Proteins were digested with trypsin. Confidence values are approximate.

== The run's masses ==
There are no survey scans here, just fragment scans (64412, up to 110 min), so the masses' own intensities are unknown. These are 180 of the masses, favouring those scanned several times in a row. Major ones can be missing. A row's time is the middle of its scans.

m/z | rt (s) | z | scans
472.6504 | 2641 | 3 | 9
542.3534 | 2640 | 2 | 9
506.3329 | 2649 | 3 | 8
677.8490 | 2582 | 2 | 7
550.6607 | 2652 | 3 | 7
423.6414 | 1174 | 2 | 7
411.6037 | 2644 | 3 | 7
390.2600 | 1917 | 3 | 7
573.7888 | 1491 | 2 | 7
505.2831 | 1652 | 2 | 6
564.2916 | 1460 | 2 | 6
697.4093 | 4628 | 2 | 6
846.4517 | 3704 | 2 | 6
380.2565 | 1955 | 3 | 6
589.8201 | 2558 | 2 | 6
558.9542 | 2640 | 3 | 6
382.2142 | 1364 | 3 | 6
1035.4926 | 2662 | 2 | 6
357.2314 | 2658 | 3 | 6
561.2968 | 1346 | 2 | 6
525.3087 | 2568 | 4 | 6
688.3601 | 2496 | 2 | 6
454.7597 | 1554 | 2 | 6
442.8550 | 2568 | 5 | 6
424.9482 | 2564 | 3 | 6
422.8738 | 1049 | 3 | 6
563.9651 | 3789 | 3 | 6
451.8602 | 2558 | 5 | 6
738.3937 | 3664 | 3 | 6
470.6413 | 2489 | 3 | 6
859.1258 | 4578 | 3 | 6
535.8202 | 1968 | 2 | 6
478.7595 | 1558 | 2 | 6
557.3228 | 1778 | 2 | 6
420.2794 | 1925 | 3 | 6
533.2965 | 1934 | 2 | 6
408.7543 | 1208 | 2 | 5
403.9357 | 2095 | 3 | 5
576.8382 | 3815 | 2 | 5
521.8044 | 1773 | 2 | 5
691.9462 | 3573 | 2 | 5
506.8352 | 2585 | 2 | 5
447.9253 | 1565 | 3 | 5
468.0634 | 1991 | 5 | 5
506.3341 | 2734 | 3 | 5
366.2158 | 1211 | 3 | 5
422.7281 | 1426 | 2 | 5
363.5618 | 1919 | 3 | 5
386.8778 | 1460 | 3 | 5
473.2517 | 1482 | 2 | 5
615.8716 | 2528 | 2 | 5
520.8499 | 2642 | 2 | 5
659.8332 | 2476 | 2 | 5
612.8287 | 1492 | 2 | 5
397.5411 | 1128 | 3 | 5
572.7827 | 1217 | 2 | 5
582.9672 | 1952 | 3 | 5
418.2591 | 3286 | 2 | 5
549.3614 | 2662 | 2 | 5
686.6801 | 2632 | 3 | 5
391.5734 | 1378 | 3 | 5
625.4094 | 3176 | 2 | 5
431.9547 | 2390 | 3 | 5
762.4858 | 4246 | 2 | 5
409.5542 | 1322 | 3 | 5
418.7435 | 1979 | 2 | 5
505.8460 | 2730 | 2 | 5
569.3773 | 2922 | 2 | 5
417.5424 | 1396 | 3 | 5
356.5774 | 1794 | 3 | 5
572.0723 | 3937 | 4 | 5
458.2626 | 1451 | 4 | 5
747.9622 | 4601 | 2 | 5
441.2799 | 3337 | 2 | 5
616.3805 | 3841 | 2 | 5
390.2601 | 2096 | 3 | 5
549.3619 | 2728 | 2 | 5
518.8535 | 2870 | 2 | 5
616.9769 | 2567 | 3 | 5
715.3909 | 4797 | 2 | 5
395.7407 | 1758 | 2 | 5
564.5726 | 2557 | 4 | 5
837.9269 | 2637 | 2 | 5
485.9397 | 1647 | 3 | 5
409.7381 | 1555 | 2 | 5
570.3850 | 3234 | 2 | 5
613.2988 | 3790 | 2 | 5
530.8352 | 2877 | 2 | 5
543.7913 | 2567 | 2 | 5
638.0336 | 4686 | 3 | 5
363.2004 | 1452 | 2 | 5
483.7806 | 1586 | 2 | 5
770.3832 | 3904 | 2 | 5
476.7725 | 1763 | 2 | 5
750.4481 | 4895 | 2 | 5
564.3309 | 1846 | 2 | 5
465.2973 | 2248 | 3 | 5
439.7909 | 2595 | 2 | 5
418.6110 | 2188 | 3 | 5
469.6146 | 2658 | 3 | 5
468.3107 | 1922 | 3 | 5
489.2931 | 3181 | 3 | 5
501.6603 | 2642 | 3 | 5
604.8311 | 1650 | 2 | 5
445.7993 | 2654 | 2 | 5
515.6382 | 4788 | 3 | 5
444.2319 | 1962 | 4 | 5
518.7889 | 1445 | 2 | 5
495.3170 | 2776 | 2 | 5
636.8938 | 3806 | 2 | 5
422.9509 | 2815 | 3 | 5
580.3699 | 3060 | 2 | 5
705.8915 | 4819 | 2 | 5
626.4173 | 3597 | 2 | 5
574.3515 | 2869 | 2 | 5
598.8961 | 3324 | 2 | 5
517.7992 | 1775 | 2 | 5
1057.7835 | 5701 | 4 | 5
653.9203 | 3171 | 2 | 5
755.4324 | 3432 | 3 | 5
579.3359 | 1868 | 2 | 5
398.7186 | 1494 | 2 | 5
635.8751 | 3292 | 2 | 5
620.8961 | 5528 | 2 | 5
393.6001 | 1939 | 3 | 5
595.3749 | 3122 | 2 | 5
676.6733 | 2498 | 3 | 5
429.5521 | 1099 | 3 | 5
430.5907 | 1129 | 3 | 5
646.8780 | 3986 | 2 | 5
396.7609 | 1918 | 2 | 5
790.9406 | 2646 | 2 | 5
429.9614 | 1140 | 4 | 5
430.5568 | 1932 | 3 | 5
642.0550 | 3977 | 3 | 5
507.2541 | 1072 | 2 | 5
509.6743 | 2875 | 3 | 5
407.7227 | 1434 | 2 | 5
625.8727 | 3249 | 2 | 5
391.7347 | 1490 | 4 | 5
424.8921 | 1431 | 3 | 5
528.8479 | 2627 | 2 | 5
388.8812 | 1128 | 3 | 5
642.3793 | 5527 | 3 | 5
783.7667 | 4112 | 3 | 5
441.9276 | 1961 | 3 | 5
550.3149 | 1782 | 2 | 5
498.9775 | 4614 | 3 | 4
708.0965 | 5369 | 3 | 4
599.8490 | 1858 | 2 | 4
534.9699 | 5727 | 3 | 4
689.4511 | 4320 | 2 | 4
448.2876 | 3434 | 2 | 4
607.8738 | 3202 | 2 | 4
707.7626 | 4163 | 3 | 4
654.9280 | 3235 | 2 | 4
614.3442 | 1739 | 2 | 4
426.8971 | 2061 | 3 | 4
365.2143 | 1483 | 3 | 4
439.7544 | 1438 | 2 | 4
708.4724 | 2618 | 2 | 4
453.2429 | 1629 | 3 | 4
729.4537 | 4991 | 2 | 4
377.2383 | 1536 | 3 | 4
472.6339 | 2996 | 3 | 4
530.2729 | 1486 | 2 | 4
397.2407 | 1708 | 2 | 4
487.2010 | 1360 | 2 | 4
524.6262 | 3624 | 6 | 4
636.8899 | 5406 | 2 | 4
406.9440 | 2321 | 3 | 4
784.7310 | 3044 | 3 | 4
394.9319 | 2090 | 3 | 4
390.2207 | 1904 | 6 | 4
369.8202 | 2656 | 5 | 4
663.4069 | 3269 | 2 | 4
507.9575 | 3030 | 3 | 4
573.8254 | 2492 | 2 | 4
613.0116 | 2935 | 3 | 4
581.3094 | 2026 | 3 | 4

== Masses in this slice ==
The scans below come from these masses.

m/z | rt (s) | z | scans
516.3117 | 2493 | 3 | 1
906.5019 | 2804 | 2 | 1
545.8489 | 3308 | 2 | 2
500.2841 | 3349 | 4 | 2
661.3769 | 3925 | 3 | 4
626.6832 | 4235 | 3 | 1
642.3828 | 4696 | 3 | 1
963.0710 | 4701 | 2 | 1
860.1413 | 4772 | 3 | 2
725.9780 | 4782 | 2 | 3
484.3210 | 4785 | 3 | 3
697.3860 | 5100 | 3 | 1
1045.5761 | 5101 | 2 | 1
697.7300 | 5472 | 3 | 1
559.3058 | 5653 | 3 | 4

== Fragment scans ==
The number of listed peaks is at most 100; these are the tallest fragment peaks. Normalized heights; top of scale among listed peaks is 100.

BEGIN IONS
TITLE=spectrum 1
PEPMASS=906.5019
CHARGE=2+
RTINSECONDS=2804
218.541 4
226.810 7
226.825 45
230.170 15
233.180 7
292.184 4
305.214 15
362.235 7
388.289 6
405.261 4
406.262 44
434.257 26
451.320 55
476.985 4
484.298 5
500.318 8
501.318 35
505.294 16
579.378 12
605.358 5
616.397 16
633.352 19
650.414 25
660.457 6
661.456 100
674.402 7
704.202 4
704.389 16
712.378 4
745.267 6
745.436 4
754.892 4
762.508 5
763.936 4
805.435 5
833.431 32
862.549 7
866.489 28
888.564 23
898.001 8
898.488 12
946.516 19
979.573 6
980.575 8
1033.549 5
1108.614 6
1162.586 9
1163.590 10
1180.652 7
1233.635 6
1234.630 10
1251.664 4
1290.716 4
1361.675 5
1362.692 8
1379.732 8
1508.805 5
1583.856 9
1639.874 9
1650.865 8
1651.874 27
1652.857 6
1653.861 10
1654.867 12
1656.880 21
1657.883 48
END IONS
Labelled peaks: intact tag at 305.214, a1 at 406.262, b1 at 434.257, y1 at 451.320, b2 at 505.294, y2 at 579.378, a3 at 605.358, b3 at 633.352, y3 at 650.414, b4 at 704.389, a5 at 805.435, b5 at 833.431, y5 at 866.489, b6 at 946.516, y6 at 979.573, b7 at 1033.549, y7 at 1108.614, b8 at 1162.586, b8 M+1 at 1163.590, b9 at 1233.635, b10 at 1361.675
Best candidate: [TMTpro]-EAQAEISEAQK[TMTpro]
Confidence: very strong, 99%

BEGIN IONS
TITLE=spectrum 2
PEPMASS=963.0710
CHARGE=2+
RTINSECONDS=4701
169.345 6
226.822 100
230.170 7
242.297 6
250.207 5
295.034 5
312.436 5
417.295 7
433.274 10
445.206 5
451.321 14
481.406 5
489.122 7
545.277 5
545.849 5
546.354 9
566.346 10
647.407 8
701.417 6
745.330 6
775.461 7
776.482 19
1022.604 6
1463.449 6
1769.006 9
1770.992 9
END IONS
Labelled peaks: b1 at 433.274, y1 at 451.321, b2 at 546.354, y2 at 566.346, b3 at 647.407, b4-NH3 at 701.417, b5 at 775.461, y4 at 776.482
Best candidate: [TMTpro]-QLTAGVFQPLDK[TMTpro]
Confidence: very strong, 99%

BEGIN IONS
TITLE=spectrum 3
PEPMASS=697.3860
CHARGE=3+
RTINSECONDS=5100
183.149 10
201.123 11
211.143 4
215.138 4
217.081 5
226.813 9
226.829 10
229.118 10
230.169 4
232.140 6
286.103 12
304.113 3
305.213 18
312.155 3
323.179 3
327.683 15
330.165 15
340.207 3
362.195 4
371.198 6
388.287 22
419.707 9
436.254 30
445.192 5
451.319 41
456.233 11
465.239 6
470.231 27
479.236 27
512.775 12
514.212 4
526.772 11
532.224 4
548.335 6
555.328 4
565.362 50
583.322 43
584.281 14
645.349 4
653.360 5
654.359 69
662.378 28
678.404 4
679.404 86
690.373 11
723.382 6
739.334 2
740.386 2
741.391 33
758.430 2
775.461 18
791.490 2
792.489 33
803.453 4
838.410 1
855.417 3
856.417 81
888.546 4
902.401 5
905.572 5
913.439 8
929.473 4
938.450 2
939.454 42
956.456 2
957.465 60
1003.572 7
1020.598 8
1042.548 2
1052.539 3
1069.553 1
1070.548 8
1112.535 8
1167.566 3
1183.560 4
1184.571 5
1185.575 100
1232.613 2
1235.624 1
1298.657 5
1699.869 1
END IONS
Labelled peaks: internal ID-CO at 201.123, internal TI at 215.138, internal DT at 217.081, internal ID at 229.118, internal SDT-H2O at 286.103, internal SDT at 304.113, intact tag at 305.213, internal DTI-H2O at 312.155, internal DTI at 330.165, y3++ at 340.207, b1 at 436.254, internal DTID at 445.192, y1 at 451.319, y2-NH3 at 548.335, a2 at 555.328, y2 at 565.362, b2 at 583.322, b3 at 654.359, y3-NH3 at 662.378, y3 at 679.404, b4-H2O at 723.382, b4 at 741.391, y4-NH3 at 775.461, y4 at 792.489, b5-H2O at 838.410, b5 at 856.417, y5-NH3 at 888.546, y5 at 905.572, a6 at 929.473, b6-H2O at 939.454, b6 at 957.465, y6-NH3 at 1003.572, y6 at 1020.598, a7 at 1042.548, b7-H2O at 1052.539, b7 at 1070.548, b8-H2O at 1167.566, b8 at 1185.575, b9 at 1298.657
Best candidate: [TMTpro]-MFASDTIDILNNK[TMTpro]
Confidence: very strong, 99%

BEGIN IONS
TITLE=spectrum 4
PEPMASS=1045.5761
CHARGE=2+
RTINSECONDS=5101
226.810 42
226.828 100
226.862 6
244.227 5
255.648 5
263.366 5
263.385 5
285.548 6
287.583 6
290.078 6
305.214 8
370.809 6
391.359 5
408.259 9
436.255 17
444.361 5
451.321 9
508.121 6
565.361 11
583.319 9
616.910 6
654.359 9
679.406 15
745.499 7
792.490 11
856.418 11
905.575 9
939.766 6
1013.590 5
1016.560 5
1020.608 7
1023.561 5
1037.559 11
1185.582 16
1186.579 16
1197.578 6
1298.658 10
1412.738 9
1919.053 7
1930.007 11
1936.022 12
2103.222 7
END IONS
The same neutral mass as scan 3, in a different charge state and at about the same time. The peaks in common include that scan's b8, b9, y1, y2, y3, y4, y5 and y6.
Labelled peaks: intact tag at 305.214, a1 at 408.259, b1 at 436.255, y1 at 451.321, y2 at 565.361, b2 at 583.319, b3 at 654.359, y3 at 679.406, y4 at 792.490, b5 at 856.418, y5 at 905.575, y6 at 1020.608, b8 at 1185.582, b8 M+1 at 1186.579, b9 at 1298.658
Best candidate: [TMTpro]-MFASDTIDILNNK[TMTpro]
Confidence: very strong, 99%

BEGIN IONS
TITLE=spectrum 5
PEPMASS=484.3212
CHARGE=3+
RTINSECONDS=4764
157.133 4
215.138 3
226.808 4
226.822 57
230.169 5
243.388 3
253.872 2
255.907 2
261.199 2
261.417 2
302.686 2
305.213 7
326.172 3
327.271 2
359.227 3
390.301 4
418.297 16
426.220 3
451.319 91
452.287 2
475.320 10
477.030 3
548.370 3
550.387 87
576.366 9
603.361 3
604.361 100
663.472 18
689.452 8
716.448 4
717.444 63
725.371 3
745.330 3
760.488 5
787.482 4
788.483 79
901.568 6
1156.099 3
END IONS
Labelled peaks: intact tag at 305.213, a1 at 390.301, b1 at 418.297, y1 at 451.319, b2 at 475.320, y2 at 550.387, a3 at 576.366, b3 at 604.361, y3 at 663.472, a4 at 689.452, b4 at 717.444, a5 at 760.488, b5 at 788.483, b6 at 901.568
Best candidate: [TMTpro]-LGELAIVK[TMTpro]
Confidence: very strong, 99%

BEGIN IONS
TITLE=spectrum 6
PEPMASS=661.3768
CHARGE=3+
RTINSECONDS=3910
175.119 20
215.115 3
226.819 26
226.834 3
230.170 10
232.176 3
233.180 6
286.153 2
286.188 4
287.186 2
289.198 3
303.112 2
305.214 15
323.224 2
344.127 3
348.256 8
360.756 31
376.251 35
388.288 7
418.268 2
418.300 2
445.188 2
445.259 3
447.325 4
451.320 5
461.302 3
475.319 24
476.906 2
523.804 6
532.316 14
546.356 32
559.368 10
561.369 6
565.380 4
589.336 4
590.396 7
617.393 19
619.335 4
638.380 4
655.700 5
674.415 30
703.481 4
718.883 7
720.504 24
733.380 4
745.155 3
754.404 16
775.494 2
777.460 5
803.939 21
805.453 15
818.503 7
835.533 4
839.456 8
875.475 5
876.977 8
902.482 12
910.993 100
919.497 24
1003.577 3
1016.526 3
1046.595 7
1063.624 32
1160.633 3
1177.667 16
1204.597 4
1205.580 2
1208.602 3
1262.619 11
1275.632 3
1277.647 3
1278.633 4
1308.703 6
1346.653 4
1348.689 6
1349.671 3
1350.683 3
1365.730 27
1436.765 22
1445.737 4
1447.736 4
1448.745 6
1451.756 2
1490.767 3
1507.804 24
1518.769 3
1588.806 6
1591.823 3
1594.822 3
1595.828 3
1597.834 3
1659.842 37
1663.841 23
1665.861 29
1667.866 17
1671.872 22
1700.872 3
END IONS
Labelled peaks: y1 at 175.119, internal GMN at 303.112, intact tag at 305.214, internal PMD at 344.127, a1 at 348.256, y3++ at 360.756, b1 at 376.251, y4++ at 418.268, a2 at 447.325, b2 at 475.319, y6-NH3++ at 523.804, y6++ at 532.316, b3 at 546.356, y7++ at 589.336, y2-NH3 at 590.396, b4 at 617.393, prec-NH3+++ at 655.700, b5 at 674.415, y3-NH3 at 703.481, y10++ at 718.883, y3 at 720.504, y11++ at 754.404, a6 at 777.460, y12++ at 803.939, b6 at 805.453, y4-NH3 at 818.503, y4 at 835.533, b7 at 919.497, y6-NH3 at 1046.595, y6 at 1063.624, y7-NH3 at 1160.633, y7 at 1177.667, b10 at 1262.619, y8 at 1308.703, y9 at 1365.730, y10 at 1436.765, y11-NH3 at 1490.767, y11 at 1507.804
Best candidate: [TMTpro]-AVAAGMNPMDLK[TMTpro]R
Confidence: very strong, 99%

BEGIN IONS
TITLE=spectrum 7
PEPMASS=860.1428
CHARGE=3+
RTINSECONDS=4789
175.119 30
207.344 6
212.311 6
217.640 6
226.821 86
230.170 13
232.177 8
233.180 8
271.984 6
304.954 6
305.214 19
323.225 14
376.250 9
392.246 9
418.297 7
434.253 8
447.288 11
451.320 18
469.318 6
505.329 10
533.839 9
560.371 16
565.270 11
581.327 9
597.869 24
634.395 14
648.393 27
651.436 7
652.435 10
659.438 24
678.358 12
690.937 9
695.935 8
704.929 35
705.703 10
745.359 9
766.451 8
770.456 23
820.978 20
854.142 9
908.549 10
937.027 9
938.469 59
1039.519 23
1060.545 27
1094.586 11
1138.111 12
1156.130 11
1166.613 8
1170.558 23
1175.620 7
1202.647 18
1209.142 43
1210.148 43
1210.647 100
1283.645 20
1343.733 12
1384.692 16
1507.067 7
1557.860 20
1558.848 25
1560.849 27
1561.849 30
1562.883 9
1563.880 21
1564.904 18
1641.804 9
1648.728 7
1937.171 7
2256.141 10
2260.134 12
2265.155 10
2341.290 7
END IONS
Labelled peaks: y1 at 175.119, intact tag at 305.214, b1 at 392.246, b3++ at 469.318, b2 at 505.329, b4++ at 533.839, y4 at 565.270, b5++ at 597.869, b6++ at 648.393, y5 at 678.358, b7-H2O++ at 695.935, b7++ at 704.929, b8++ at 770.456, b9++ at 820.978, prec-H2O+++ at 854.142, y7 at 938.469, y8 at 1039.519, y9 at 1170.558, b15++ at 1202.647, y10 at 1283.645, y11 at 1384.692, y13 at 1641.804
Best candidate: [TMTpro]-SIK[TMTpro]EQTLMTPYLQFDR
Confidence: very strong, 99%

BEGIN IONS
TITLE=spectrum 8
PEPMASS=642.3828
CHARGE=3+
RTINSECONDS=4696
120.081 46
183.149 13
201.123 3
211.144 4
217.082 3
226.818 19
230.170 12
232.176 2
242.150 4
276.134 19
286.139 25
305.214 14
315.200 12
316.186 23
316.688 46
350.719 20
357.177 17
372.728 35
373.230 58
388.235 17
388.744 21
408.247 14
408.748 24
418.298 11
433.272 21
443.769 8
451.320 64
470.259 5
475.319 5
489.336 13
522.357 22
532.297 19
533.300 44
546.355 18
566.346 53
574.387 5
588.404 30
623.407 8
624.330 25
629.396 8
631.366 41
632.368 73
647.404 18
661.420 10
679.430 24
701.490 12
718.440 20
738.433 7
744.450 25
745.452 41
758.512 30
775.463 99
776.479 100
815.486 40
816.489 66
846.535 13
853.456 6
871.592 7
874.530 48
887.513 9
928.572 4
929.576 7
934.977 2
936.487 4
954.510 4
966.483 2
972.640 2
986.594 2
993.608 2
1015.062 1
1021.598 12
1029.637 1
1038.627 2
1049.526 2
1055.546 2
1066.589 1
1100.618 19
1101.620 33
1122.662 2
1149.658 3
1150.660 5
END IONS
Same neutral mass as scan 2, in a different charge state and at about the same time. Recurring here: that scan's b1, b2, b3, b5, y1, y2 and y4.
Labelled peaks: imm F at 120.081, intact tag at 305.214, y4++ at 388.744, b1 at 433.272, y5-H2O++ at 443.769, y1 at 451.320, b2 at 546.355, y2 at 566.346, b3-H2O at 629.396, b3 at 647.404, y3-H2O at 661.420, y3 at 679.430, b4 at 718.440, b5 at 775.463, y4 at 776.479, a6 at 846.535, b6 at 874.530, y5-NH3 at 887.513, a7 at 993.608, b7 at 1021.598, b8 at 1149.658, b8 M+1 at 1150.660
Best candidate: [TMTpro]-QLTAGVFQPLDK[TMTpro]
Confidence: very strong, 99%

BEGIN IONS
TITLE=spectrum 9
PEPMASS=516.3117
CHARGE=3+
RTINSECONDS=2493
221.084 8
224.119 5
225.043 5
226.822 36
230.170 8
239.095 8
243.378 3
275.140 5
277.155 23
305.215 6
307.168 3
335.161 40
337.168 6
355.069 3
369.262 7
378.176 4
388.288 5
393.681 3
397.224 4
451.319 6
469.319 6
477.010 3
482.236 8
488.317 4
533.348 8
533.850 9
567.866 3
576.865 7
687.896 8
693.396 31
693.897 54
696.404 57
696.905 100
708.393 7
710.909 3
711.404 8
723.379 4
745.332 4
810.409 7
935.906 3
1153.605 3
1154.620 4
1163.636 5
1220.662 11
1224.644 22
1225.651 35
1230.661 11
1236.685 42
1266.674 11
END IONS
Labelled peaks: intact tag at 305.215, b1++ at 369.262, y3-NH3 at 378.176, b3++ at 469.319, y4 at 482.236, b4++ at 533.348, b4++ M+1 at 533.850, b5++ at 576.865, y6 at 723.379, y7 at 810.409
Best candidate: [TMTpro]-K[TMTpro]SLQSYGR
Confidence: strong, 90%

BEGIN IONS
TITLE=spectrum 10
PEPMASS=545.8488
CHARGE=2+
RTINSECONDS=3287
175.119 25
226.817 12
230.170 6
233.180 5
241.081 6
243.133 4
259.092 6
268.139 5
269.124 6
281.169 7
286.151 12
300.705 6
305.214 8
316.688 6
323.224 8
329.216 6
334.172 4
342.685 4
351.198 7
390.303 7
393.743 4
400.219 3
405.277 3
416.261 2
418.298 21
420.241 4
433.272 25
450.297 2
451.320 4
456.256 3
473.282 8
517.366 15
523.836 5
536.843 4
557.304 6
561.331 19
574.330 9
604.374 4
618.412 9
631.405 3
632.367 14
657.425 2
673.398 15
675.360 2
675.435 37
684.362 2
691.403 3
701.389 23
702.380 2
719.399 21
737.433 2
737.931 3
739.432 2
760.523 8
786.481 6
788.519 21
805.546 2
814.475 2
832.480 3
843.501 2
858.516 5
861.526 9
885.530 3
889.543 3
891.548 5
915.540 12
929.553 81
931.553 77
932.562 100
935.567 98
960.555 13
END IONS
Labelled peaks: y1 at 175.119, y2-NH3 at 286.151, intact tag at 305.214, a1 at 390.303, internal TGLQ at 400.219, y3 at 416.261, b1 at 418.298, y4-NH3 at 456.256, y4 at 473.282, b2 at 517.366, prec-H2O++ at 536.843, y5-NH3 at 557.304, y5 at 574.330, b3 at 618.412, b4-H2O at 657.425, y6 at 673.398, b4 at 675.435, a5 at 760.523, b5 at 788.519
Best candidate: [TMTpro]-LVTGLQR
Confidence: very strong, 99%

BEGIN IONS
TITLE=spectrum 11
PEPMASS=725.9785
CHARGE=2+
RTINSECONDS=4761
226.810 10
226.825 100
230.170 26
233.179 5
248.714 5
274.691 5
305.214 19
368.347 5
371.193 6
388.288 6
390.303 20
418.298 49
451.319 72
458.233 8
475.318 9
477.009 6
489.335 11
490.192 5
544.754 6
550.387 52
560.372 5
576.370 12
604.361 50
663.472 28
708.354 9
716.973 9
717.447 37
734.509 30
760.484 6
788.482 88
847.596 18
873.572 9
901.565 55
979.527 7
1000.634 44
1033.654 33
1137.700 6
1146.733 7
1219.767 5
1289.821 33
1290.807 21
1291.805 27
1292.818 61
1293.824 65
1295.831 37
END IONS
The same neutral mass as scan 5, at another charge and at about the same time. The peaks in common include that scan's b2, b3, b4, b5, b6, y1, y2 and y3.
Labelled peaks: intact tag at 305.214, internal GELA at 371.193, a1 at 390.303, b1 at 418.298, y1 at 451.319, b2 at 475.318, y2 at 550.387, a3 at 576.370, b3 at 604.361, y3 at 663.472, prec-H2O++ at 716.973, b4 at 717.447, y4 at 734.509, a5 at 760.484, b5 at 788.482, y5 at 847.596, a6 at 873.572, b6 at 901.565, b7 at 1000.634, y7 at 1033.654
Best candidate: [TMTpro]-LGELAIVK[TMTpro]
Confidence: very strong, 99%

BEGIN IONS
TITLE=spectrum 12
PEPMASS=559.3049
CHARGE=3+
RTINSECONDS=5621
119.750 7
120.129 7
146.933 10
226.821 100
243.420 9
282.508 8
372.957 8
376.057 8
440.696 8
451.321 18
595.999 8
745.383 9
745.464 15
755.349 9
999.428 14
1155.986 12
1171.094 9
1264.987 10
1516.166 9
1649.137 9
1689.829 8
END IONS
Labelled peaks: -
Best candidate: no reliable match

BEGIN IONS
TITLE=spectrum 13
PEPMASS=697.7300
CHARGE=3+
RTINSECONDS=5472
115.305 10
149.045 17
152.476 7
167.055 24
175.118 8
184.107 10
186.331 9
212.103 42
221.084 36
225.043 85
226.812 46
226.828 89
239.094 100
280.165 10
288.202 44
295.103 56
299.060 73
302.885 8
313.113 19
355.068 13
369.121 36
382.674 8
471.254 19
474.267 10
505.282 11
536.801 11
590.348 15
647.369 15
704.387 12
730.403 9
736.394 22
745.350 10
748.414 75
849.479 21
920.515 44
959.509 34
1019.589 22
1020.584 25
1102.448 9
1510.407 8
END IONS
Labelled peaks: y1 at 175.118, y2 at 288.202, y4 at 474.267, b3 at 590.348, b4 at 647.369, b5-H2O at 730.403, y6 at 736.394, b5 at 748.414, y7 at 849.479, y8 at 920.515, b7 at 959.509, y9 at 1019.589, y9 M+1 at 1020.584
Best candidate: [TMTpro]-LGDGTPNIVALYVADLR
Confidence: very strong, 99%

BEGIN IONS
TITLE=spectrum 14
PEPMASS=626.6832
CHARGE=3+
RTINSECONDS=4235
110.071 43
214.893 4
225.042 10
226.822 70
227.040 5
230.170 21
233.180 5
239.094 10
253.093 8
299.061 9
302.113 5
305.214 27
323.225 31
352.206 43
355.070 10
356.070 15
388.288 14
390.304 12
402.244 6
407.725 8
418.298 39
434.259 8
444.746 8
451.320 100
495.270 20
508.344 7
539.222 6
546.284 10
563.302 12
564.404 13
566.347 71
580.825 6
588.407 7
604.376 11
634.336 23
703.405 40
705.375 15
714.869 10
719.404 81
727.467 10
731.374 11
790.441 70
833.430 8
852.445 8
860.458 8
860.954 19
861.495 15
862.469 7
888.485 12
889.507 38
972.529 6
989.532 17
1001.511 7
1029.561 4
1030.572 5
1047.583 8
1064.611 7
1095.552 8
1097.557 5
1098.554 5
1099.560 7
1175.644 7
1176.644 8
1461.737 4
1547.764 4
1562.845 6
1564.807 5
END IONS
Labelled peaks: imm H at 110.071, internal HD at 253.093, internal WD at 302.113, intact tag at 305.214, y3++ at 352.206, a1 at 390.304, y4-NH3++ at 407.725, b1 at 418.298, y5++ at 444.746, y1 at 451.320, y6++ at 495.270, y2 at 566.347, b2 at 604.376, y3 at 703.405, b3 at 719.404, b4 at 790.441, y5 at 888.485, b5 at 889.507, y6 at 989.532, b7-H2O at 1029.561, b7-H2O M+1 at 1030.572, b7 at 1047.583, b8 at 1175.644, b8 M+1 at 1176.644
Best candidate: [TMTpro]-LWDAVTGQHDK[TMTpro]
Confidence: very strong, 99%

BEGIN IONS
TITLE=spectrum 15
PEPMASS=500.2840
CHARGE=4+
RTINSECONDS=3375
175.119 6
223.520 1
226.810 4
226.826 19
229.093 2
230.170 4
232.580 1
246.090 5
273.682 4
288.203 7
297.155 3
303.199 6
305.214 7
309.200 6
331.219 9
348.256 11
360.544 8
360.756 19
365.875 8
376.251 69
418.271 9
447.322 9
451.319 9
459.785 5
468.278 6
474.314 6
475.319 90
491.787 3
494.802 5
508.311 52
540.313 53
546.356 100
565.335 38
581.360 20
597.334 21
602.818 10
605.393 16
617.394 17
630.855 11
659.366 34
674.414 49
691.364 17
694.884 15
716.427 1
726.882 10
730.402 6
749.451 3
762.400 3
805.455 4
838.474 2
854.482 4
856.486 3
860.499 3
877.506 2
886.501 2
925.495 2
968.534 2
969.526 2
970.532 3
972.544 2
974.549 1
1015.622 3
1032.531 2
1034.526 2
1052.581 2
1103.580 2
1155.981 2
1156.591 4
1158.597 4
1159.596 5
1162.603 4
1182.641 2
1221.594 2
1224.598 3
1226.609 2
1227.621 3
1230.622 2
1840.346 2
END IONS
Against scan 6, this peptide measures about 16.00 Da heavier. The peaks in common include scan 6's b2, b3, b4, b5, b6, y1, y3++ and y4++. Moved by the same mass, divided by the ion's charge: that scan's y6++ to 540.313, y7++ to 597.334, y10++ to 726.882, y11++ to 762.400.
Labelled peaks: y1 at 175.119, internal MN at 246.090, intact tag at 305.214, a1 at 348.256, y6+++ at 360.544, y3++ at 360.756, b1 at 376.251, y4++ at 418.271, a2 at 447.322, y5-CH4SO++ at 459.785, b2 at 475.319, y5++ at 491.787, y6-CH4SO++ at 508.311, y6++ at 540.313, b3 at 546.356, y7-CH4SO++ at 565.335, y7++ at 597.334, b4 at 617.394, y9-CH4SO++ at 659.366, b5 at 674.414, y9++ at 691.364, y10-CH4SO++ at 694.884, y10++ at 726.882, y11-CH4SO++ at 730.402, y11++ at 762.400, b6 at 805.455, y6-CH4SO at 1015.622
Best candidate: [TMTpro]-AVAAGMNPM[Oxidation]DLK[TMTpro]R
Confidence: very strong, 99%

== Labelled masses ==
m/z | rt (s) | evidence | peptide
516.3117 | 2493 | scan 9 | [TMTpro]-K[TMTpro]SLQSYGR
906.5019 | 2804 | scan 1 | [TMTpro]-EAQAEISEAQK[TMTpro]
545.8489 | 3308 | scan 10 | [TMTpro]-LVTGLQR
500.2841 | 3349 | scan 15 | [TMTpro]-AVAAGMNPM[Oxidation]DLK[TMTpro]R
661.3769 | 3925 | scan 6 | [TMTpro]-AVAAGMNPMDLK[TMTpro]R
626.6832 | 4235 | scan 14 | [TMTpro]-LWDAVTGQHDK[TMTpro]
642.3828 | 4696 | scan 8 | [TMTpro]-QLTAGVFQPLDK[TMTpro]
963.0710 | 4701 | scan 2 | [TMTpro]-QLTAGVFQPLDK[TMTpro]
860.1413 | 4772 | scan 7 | [TMTpro]-SIK[TMTpro]EQTLMTPYLQFDR
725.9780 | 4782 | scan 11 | [TMTpro]-LGELAIVK[TMTpro]
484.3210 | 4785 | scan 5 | [TMTpro]-LGELAIVK[TMTpro]
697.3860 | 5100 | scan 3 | [TMTpro]-MFASDTIDILNNK[TMTpro]
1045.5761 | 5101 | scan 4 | [TMTpro]-MFASDTIDILNNK[TMTpro]
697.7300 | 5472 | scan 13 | [TMTpro]-LGDGTPNIVALYVADLR
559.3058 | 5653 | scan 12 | unknown